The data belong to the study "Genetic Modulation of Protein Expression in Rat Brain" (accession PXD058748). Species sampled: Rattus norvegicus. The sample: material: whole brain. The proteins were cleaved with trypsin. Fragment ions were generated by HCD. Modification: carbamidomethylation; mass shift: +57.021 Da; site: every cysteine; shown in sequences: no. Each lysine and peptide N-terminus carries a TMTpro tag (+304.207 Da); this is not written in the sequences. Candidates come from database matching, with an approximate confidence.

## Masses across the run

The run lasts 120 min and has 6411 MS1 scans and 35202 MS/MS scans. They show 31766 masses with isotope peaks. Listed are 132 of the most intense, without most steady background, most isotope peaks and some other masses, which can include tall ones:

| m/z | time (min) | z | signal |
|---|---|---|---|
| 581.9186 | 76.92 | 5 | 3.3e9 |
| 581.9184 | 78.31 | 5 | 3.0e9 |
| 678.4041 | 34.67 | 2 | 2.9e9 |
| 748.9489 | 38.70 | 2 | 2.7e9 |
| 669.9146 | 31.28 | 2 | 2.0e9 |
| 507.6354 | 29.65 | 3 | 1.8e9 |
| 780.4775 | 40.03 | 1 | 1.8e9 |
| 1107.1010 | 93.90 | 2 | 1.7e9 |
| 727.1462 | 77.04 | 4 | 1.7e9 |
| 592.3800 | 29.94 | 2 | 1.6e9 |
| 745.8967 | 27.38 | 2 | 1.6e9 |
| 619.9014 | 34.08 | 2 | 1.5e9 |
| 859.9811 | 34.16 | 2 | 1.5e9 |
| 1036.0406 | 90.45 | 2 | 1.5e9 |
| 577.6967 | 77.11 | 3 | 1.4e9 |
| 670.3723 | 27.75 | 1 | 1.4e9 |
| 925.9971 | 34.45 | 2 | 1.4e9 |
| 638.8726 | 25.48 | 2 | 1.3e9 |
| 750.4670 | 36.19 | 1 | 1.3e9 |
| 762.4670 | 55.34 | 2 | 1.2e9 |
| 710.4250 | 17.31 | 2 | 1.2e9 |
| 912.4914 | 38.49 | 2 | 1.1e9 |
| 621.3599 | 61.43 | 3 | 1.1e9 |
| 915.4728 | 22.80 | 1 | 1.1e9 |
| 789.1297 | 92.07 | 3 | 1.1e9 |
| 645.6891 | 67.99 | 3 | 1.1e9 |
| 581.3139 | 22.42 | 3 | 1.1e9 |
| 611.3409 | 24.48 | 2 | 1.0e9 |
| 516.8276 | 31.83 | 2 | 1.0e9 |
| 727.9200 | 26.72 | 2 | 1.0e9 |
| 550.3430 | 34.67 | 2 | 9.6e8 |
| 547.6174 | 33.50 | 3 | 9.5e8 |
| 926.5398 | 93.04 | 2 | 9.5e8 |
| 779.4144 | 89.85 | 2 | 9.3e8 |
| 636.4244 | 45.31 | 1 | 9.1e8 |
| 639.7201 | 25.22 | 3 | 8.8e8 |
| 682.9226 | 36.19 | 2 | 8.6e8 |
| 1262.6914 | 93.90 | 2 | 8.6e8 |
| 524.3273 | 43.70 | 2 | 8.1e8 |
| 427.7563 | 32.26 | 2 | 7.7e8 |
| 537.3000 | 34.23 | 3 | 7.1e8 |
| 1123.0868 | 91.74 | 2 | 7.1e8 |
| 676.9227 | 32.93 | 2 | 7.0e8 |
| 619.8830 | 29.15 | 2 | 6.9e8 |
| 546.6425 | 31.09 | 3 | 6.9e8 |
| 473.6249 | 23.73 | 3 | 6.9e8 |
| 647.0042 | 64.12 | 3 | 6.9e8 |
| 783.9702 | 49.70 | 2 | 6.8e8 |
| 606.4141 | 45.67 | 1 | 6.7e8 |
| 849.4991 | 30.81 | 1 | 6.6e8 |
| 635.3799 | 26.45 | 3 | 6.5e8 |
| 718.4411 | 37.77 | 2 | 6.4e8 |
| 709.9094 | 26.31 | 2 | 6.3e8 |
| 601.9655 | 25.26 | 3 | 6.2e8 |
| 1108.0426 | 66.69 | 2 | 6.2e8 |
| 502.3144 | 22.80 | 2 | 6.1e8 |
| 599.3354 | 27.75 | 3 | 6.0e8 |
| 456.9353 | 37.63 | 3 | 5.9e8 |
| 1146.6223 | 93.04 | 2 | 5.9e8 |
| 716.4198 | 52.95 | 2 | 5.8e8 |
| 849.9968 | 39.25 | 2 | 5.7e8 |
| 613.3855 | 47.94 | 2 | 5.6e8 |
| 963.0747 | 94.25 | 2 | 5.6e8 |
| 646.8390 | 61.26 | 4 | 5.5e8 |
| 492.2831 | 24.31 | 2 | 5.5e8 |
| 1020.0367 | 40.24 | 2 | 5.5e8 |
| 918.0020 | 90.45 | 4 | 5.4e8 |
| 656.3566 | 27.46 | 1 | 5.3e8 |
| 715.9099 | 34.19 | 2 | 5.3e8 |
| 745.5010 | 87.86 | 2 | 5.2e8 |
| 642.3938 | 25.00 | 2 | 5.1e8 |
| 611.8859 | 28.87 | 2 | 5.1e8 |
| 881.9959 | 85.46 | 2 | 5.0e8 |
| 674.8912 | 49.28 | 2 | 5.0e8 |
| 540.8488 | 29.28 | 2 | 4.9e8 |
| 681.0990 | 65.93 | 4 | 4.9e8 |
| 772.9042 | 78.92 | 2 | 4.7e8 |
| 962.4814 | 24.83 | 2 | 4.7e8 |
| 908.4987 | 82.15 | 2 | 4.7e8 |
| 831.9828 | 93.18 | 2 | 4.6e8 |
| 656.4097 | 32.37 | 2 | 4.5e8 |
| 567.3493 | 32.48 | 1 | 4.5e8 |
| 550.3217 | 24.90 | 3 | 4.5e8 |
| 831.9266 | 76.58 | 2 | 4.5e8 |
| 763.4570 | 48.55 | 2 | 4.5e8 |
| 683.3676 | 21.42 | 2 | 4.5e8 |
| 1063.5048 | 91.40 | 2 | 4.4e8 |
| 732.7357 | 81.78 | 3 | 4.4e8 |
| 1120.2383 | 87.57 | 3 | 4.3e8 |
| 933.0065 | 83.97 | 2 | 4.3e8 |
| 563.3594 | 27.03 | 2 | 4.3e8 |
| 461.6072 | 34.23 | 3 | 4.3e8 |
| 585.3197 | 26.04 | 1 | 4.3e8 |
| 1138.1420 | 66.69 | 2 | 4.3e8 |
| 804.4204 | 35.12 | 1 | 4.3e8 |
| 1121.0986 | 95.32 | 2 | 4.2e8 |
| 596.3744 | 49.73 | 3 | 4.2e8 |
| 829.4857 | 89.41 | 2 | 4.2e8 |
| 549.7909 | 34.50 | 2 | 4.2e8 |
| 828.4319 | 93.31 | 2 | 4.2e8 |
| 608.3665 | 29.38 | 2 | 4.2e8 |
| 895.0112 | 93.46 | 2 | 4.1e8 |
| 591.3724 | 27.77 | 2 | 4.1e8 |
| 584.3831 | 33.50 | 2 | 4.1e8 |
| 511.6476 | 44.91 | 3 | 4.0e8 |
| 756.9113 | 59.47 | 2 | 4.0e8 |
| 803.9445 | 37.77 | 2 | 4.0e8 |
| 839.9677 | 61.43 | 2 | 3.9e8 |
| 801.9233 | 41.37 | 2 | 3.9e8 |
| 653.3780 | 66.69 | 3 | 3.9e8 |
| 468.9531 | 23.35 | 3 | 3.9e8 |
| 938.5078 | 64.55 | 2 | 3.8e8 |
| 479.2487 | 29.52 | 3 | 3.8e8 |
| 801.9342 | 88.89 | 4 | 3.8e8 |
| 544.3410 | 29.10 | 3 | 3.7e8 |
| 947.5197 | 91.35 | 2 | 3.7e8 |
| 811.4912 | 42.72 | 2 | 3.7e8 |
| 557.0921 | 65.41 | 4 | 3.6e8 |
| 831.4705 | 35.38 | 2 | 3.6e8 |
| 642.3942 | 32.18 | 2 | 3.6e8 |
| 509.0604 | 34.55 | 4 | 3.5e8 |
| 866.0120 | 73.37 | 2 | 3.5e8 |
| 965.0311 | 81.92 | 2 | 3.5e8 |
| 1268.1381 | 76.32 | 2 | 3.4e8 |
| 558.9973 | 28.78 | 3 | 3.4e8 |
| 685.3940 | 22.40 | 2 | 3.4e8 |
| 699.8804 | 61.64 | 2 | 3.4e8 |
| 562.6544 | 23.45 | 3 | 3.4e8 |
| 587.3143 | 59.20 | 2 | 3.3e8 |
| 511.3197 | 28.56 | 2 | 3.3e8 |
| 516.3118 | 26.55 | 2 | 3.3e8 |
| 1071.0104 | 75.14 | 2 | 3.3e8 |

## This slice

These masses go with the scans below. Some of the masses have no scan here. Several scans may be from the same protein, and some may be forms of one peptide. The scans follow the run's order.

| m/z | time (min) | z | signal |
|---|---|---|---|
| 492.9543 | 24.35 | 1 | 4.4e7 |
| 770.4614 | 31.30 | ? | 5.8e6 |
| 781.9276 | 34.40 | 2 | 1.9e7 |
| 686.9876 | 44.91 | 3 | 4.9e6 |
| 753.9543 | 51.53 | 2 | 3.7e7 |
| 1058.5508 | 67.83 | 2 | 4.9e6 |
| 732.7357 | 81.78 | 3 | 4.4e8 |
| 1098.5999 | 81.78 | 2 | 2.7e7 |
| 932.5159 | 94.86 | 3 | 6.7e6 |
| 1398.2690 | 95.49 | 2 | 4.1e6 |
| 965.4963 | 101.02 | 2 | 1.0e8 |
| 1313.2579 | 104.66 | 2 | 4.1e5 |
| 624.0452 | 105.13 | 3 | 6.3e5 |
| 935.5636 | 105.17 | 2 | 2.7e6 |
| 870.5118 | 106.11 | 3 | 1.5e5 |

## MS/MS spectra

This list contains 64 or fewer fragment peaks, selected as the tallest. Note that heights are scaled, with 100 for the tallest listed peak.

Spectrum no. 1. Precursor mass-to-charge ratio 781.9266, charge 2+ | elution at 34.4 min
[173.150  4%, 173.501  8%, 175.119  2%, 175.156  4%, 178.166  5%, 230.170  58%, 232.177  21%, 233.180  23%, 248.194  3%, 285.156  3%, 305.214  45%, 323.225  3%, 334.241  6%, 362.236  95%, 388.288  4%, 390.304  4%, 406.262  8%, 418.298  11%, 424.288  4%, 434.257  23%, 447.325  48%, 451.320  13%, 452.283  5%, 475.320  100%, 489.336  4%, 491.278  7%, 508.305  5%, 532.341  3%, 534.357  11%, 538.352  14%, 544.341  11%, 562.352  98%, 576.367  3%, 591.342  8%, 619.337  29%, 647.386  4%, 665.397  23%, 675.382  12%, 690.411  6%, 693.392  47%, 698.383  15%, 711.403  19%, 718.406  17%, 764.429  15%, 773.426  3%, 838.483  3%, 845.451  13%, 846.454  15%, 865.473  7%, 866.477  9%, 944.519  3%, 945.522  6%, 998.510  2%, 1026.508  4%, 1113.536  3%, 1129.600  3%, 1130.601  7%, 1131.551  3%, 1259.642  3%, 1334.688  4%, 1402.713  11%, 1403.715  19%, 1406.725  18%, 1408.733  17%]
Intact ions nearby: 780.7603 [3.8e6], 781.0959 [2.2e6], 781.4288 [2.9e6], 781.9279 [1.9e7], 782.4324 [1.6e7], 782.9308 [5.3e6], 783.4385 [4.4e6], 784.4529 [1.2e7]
What each peak is: 451.320 y1; 538.352 y2; 698.383 y3; 845.451 y4; 944.519 y5; 1129.600 y7; 434.257 b1; 491.278 b2; 619.337 b3; 718.406 b4; 865.473 b5; 406.262 a1; 591.342 a3; 690.411 a4; 305.214 cleaved tag
Candidate: EGQVFCSK - almost certain

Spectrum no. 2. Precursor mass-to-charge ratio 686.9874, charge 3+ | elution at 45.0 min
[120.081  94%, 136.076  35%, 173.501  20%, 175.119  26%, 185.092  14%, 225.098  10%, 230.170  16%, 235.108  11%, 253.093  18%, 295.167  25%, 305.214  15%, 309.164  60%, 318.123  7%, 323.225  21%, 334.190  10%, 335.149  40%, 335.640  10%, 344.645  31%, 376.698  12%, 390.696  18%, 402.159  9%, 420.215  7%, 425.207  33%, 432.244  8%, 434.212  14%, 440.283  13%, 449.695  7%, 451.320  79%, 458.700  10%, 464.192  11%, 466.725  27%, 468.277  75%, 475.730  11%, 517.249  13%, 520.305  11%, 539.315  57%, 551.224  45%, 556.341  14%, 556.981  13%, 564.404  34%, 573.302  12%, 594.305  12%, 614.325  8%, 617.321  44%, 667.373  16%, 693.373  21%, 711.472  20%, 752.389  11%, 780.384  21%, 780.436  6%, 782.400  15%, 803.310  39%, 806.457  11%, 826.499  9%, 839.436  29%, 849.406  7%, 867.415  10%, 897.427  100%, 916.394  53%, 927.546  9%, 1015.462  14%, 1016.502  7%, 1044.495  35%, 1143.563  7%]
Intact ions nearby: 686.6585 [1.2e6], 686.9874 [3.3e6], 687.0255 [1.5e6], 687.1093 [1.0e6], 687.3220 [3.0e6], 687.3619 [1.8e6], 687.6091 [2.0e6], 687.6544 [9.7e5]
What each peak is: 175.119 y1; 335.149 y2; 464.192 y3; 551.224 y4; 344.645 y5 2+; 803.310 y6; 402.159 y6 2+; 916.394 y7; 458.700 y7 2+; 1015.462 y8; 468.277 b1; 539.315 b2; 667.373 b3; 782.400 b4; 897.427 b5; 1044.495 b6; 1143.563 b7; 318.123 y2-NH3; 335.640 y5-H2O 2+; 449.695 y7-H2O 2+; 440.283 a1; 1016.502 a6; 225.098 internal HS; 253.093 internal DH; 120.081 Imm-F; 136.076 Imm-Y; 305.214 cleaved tag
Candidate: YAQDDFVLDHSECR - almost certain

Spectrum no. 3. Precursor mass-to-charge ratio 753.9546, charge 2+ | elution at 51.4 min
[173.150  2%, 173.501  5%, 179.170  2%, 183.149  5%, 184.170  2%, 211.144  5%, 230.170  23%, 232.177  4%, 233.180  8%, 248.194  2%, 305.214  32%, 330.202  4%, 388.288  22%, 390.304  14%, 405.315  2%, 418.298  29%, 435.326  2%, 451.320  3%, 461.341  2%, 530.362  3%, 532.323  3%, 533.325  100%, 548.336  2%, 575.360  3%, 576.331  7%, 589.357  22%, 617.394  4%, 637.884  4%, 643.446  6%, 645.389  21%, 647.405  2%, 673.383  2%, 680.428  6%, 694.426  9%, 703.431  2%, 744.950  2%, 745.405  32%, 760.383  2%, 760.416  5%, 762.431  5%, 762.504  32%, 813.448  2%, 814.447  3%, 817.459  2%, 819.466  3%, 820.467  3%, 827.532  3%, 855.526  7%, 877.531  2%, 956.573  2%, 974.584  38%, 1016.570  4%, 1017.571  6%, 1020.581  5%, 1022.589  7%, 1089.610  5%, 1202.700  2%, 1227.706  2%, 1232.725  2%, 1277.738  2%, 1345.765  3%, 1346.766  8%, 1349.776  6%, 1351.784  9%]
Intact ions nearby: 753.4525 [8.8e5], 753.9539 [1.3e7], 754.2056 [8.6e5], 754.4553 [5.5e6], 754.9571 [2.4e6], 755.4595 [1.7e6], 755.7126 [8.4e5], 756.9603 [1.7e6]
What each peak is: 330.202 y3; 762.504 y4; 877.531 y5; 974.584 y6; 1089.610 y7; 418.298 b1; 533.325 b2; 745.405 b4; 589.357 b5 2+; 637.884 b6 2+; 694.426 b7 2+; 956.573 y6-H2O; 390.304 a1; 744.950 precursor-H2O 2+; 183.149 internal PL-CO; 211.144 internal PL; 530.362 internal KP; 548.336 internal DK; 643.446 internal KPL; 645.389 internal PDK; 760.416 internal DPDK; 855.526 internal PDKPL; 305.214 cleaved tag
Candidate: LDPDKPLT - almost certain

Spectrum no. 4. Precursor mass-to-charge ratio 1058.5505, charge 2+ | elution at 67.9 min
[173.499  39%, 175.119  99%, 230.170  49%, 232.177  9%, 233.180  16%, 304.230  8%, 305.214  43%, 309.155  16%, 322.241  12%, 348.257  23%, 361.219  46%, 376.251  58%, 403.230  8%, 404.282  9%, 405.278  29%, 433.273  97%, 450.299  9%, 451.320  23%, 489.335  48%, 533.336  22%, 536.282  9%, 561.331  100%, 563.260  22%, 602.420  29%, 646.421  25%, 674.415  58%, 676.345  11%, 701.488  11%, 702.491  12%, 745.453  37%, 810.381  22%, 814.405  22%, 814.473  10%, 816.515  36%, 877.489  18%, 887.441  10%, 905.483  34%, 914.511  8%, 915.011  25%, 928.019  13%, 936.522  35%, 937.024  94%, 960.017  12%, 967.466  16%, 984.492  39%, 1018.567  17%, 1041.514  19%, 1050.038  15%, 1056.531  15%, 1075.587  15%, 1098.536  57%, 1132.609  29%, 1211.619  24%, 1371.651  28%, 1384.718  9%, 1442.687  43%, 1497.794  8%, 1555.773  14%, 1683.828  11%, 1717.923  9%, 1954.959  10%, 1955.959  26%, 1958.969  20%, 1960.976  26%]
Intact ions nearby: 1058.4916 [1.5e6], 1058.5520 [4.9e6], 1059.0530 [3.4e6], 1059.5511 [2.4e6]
What each peak is: 175.119 y1; 403.230 y3; 563.260 y4; 676.345 y5; 887.441 y7; 984.492 y8; 1041.514 y9; 1098.536 y10; 1211.619 y11; 1371.651 y12; 1442.687 y13; 1555.773 y14; 1683.828 y15; 433.273 b1; 561.331 b2; 674.415 b3; 745.453 b4; 905.483 b5; 1018.567 b6; 1075.587 b7; 1132.609 b8; 967.466 y8-NH3; 405.278 a1; 533.336 a2; 646.421 a3; 877.489 a5; 1050.038 precursor-NH3 2+; 309.155 internal PPN; 305.214 cleaved tag
Candidate: QQIACIGGPPNICLDR - almost certain

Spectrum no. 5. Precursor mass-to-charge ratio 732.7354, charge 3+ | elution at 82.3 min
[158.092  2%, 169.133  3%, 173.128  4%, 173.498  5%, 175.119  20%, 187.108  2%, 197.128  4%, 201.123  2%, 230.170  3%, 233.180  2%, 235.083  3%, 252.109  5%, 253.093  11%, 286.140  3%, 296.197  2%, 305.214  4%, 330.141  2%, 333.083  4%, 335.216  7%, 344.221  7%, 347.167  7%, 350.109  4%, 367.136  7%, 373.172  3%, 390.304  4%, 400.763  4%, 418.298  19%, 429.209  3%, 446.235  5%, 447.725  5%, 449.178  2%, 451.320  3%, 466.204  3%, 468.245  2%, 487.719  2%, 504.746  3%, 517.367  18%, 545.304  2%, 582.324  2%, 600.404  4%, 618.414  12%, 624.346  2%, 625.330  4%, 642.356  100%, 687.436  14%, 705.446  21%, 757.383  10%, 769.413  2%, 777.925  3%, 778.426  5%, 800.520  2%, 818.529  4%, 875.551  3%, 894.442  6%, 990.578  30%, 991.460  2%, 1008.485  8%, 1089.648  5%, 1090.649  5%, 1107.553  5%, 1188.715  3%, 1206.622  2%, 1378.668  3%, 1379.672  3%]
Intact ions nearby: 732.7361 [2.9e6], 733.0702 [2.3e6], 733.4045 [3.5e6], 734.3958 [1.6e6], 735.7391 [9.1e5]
What each peak is: 175.119 y1; 347.167 y3; 446.235 y4; 545.304 y5; 642.356 y6; 757.383 y7; 894.442 y8; 447.725 y8 2+; 1008.485 y9; 504.746 y9 2+; 1107.553 y10; 1206.622 y11; 1378.668 y13; 418.298 b1; 517.367 b2; 618.414 b3; 705.446 b4; 818.529 b5; 875.551 b6; 990.578 b7; 1089.648 b8; 1188.715 b9; 777.925 b12 2+; 158.092 y1-NH3; 330.141 y3-NH3; 429.209 y4-NH3; 624.346 y6-H2O; 625.330 y6-NH3; 991.460 y9-NH3; 600.404 b3-H2O; 687.436 b4-H2O; 800.520 b5-H2O; 769.413 b12-NH3 2+; 390.304 a1; 169.133 internal PV-CO; 173.128 internal VT-CO; 197.128 internal PV; 201.123 internal VT; 252.109 internal NH; 253.093 internal HD; 286.140 internal IGD; 296.197 internal PVV; 367.136 internal NHD; 373.172 internal SIGD; 466.204 internal VNHD; 468.245 internal PVVGD; 305.214 cleaved tag; 778.426 b12 2+ M+1; 1090.649 b8 M+1; 1379.672 y13 M+1
Candidate: LVTSIGDVVNHDPVVGDR - almost certain

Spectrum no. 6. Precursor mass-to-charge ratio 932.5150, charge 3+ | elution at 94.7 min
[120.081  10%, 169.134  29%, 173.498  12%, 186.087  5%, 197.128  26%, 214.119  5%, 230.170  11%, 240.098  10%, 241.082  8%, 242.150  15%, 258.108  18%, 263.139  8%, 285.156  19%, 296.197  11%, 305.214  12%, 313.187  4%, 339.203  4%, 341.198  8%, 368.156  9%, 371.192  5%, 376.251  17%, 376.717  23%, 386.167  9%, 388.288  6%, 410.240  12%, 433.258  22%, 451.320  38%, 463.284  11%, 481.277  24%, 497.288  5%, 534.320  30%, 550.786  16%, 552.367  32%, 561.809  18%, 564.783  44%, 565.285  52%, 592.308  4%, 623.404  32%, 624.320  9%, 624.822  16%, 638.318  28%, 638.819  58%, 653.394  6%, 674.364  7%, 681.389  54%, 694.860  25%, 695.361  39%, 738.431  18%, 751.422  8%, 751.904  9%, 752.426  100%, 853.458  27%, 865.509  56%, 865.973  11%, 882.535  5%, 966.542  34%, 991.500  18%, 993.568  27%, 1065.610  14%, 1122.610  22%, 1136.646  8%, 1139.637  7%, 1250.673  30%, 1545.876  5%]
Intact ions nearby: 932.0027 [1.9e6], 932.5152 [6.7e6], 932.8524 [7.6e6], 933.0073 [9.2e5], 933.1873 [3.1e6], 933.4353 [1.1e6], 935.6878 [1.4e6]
What each peak is: 451.320 y1; 552.367 y2; 623.404 y3; 738.431 y4; 853.458 y5; 966.542 y6; 1065.610 y7; 1136.646 y8; 376.251 b1; 463.284 b2; 534.320 b3; 681.389 b4; 752.426 b5; 865.509 b6; 993.568 b7; 1122.610 b8; 1250.673 b9; 653.394 a4; 169.134 internal PV-CO; 186.087 internal NA; 197.128 internal PV; 214.119 internal VN; 240.098 internal QE-H2O; 242.150 internal LQ; 258.108 internal QE; 285.156 internal VNA; 296.197 internal PVV; 313.187 internal ALQ; 368.156 internal QEQ-H2O; 371.192 internal LQE; 386.167 internal QEQ; 410.240 internal PVVN; 481.277 internal PVVNA; 120.081 Imm-F; 305.214 cleaved tag
Candidate: ASAFALQEQPVVNAVIDDATK - almost certain

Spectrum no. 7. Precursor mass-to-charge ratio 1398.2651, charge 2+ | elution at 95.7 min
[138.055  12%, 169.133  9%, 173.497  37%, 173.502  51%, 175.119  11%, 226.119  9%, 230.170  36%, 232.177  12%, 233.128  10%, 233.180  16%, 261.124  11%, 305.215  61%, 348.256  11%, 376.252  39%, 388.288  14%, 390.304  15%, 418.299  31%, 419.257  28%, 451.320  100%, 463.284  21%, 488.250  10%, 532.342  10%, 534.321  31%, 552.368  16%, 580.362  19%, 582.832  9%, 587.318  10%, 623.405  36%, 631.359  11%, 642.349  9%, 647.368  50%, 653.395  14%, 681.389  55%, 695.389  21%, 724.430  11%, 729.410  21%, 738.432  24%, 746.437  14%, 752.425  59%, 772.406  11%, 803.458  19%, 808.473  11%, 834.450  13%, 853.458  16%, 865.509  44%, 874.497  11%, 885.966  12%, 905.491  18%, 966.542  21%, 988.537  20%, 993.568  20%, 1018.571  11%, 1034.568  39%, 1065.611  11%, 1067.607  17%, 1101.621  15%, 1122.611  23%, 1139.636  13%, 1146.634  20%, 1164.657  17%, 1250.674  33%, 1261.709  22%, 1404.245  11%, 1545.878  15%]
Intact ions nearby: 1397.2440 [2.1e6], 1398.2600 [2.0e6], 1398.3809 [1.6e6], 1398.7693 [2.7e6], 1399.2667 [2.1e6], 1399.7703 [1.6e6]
Same neutral mass as scan 6, at another charge. Shared peaks include scan 6's b9, y1, y2, y3, y4, y5, y6 and y7.
What each peak is: 451.320 y1; 552.368 y2; 623.405 y3; 738.432 y4; 853.458 y5; 966.542 y6; 1065.611 y7; 376.252 b1; 463.284 b2; 534.321 b3; 681.389 b4; 752.425 b5; 865.509 b6; 993.568 b7; 1122.611 b8; 1250.674 b9; 348.256 a1; 653.395 a4; 724.430 a5; 226.119 internal QP; 305.215 cleaved tag
Candidate: ASAFALQEQPVVNAVIDDATK - highly likely

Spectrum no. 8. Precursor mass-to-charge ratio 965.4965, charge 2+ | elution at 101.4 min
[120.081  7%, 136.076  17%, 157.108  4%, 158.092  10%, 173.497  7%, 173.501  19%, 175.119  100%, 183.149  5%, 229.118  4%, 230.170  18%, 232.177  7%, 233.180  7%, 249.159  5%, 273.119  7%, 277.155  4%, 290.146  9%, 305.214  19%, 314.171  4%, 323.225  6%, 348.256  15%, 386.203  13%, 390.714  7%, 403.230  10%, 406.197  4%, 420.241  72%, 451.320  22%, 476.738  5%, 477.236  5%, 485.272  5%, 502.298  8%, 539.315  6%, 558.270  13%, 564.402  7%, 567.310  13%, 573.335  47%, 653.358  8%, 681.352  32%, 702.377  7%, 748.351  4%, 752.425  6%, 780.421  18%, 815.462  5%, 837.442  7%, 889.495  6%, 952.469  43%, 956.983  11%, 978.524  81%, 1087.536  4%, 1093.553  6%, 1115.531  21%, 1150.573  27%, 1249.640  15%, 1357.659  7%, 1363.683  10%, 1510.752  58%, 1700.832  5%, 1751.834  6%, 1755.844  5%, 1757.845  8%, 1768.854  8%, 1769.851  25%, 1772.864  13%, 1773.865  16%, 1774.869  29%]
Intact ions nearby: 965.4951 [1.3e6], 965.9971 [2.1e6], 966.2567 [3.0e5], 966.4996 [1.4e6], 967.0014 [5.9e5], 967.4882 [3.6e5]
What each peak is: 175.119 y1; 290.146 y2; 403.230 y3; 502.298 y4; 573.335 y5; 702.377 y6; 815.462 y7; 978.524 y8; 1093.553 y9; 1150.573 y10; 1249.640 y11; 1363.683 y12; 1510.752 y13; 420.241 b1; 567.310 b2; 681.352 b3; 780.421 b4; 837.442 b5; 952.469 b6; 1115.531 b7; 1357.659 b9; 157.108 y1-H2O; 158.092 y1-NH3; 273.119 y2-NH3; 386.203 y3-NH3; 485.272 y4-NH3; 539.315 a2; 653.358 a3; 752.425 a4; 1087.536 a7; 956.983 precursor-NH3 2+; 229.118 internal LD; 249.159 internal YI-CO; 277.155 internal YI; 314.171 internal IEA; 406.197 internal YIE; 477.236 internal YIEA; 120.081 Imm-F; 136.076 Imm-Y; 305.214 cleaved tag
Candidate: DFNVGDYIEAVLDR - almost certain

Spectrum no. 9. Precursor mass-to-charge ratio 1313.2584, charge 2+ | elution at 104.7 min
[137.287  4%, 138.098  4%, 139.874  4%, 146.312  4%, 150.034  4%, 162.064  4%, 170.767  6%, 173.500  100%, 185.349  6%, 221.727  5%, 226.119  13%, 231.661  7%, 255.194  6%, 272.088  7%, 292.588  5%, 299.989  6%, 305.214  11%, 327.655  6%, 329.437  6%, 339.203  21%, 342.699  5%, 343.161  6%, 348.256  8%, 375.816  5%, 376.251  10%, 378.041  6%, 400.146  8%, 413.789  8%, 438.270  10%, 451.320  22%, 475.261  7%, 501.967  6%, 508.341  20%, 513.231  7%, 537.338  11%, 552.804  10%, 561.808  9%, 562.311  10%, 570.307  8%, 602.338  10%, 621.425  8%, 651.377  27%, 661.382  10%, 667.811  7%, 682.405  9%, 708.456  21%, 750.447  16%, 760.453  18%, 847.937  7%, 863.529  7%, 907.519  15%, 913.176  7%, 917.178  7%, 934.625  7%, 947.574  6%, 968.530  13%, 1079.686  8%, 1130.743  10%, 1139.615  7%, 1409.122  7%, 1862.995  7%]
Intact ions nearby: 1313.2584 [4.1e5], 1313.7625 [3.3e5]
What each peak is: 451.320 y1; 508.341 y2; 621.425 y3; 708.456 y4; 934.625 y6; 1130.743 y8; 376.251 b1; 651.377 b3; 750.447 b4; 863.529 b5; 1139.615 b7; 348.256 a1; 305.214 cleaved tag
Candidate: AFQVLM[Oxidation]ELENPVLISLGK - almost certain

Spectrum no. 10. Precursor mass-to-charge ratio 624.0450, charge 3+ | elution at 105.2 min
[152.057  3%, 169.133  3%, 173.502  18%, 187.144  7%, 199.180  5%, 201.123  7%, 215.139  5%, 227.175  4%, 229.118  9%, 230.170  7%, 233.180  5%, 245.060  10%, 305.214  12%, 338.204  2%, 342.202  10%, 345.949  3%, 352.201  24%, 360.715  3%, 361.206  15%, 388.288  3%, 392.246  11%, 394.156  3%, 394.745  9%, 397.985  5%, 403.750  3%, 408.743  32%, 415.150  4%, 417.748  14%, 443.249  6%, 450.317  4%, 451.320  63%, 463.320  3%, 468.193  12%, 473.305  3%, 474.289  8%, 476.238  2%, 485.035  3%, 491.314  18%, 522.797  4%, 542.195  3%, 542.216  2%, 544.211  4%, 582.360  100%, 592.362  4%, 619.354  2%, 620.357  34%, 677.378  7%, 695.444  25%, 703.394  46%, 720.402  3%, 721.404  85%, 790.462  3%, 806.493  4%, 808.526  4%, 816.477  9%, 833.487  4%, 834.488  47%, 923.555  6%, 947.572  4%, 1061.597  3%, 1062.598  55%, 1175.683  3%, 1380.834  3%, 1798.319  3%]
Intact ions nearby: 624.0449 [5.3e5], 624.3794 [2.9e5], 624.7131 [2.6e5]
What each peak is: 451.320 y1; 582.360 y2; 695.444 y3; 808.526 y4; 923.555 y5; 392.246 b1; 491.314 b2; 620.357 b3; 721.404 b4; 834.488 b5; 947.572 b6; 1062.598 b7; 1175.683 b8; 473.305 b2-H2O; 703.394 b4-H2O; 816.477 b5-H2O; 463.320 a2; 592.362 a3; 806.493 a5; 187.144 internal TL-CO; 199.180 internal LL-CO; 201.123 internal VE-CO; 215.139 internal TL; 227.175 internal LL; 229.118 internal VE; 342.202 internal LLD; 443.249 internal VETL; 305.214 cleaved tag
Candidate: SVETLLDLIMK - almost certain

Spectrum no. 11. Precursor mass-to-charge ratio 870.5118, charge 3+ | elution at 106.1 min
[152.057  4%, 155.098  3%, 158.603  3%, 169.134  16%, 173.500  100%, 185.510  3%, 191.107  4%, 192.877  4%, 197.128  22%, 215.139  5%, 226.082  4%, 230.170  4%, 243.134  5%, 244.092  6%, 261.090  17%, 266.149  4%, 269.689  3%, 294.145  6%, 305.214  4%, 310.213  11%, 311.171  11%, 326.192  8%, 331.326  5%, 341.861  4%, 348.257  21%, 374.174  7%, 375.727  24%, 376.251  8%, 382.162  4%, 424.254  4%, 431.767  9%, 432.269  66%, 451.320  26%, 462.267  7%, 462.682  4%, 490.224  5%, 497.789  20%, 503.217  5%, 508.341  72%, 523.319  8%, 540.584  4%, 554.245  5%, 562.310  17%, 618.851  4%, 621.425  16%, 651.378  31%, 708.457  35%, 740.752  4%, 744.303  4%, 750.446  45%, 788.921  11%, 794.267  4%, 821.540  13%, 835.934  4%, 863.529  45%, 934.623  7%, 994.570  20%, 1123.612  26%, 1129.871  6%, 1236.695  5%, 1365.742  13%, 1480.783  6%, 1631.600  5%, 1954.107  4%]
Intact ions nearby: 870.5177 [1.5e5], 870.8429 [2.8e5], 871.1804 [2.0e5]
Compared with scan 9, this peptide measures about 15.99 Da lighter. Shared peaks include scan 9's b3, b4, b5, y1, y2, y3, y4 and y6. Shifted by that mass: scan 9's b7 to 1123.612.
What each peak is: 451.320 y1; 508.341 y2; 621.425 y3; 708.457 y4; 821.540 y5; 934.623 y6; 376.251 b1; 523.319 b2; 651.378 b3; 750.446 b4; 863.529 b5; 994.570 b6; 1123.612 b7; 1236.695 b8; 1365.742 b9; 348.257 a1; 169.134 internal PV-CO; 197.128 internal PV; 215.139 internal EL-CO; 226.082 internal EN-H2O; 243.134 internal EL; 244.092 internal EN; 261.090 internal ME; 310.213 internal PVL; 311.171 internal NPV; 374.174 internal LME; 424.254 internal NPVL; 503.217 internal MELE; 305.214 cleaved tag
Candidate: AFQVLMELENPVLISLGK - almost certain

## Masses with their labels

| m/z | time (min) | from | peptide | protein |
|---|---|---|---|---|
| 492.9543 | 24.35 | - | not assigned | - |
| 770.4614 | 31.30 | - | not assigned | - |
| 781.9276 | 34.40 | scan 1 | EGQVFCSK | Dclk2 |
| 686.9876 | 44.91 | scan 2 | YAQDDFVLDHSECR | Dclk2 |
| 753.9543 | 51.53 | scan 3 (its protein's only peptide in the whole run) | LDPDKPLT | Them4 (rests on one peptide) |
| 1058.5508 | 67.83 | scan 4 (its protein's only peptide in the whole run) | QQIACIGGPPNICLDR | Stat3 (rests on one peptide) |
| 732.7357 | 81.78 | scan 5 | LVTSIGDVVNHDPVVGDR | Pygb |
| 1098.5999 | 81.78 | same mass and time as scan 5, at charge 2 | LVTSIGDVVNHDPVVGDR | Pygb |
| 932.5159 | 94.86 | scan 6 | ASAFALQEQPVVNAVIDDATK | Dlst |
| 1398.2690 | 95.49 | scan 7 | ASAFALQEQPVVNAVIDDATK | Dlst |
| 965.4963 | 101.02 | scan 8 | DFNVGDYIEAVLDR | Pygb |
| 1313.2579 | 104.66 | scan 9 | AFQVLM[Oxidation]ELENPVLISLGK | Lhpp |
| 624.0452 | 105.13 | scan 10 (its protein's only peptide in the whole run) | SVETLLDLIMK | Rab27b (rests on one peptide) |
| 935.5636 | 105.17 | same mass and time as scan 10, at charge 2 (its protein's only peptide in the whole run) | SVETLLDLIMK | Rab27b (rests on one peptide) |
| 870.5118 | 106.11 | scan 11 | AFQVLMELENPVLISLGK | Lhpp |

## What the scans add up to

- Scans 1 and 2: 2 peptides of Serine/threonine-protein kinase DCLK2 (Dclk2, Q5MPA9). These scans cover residues 275-288 and 713-720 of its 767 residues.
- Scans 5 and 8: 2 peptides of Glycogen phosphorylase, brain form (Pygb, P53534). These scans cover residues 257-270 and 623-640 of its 838 residues.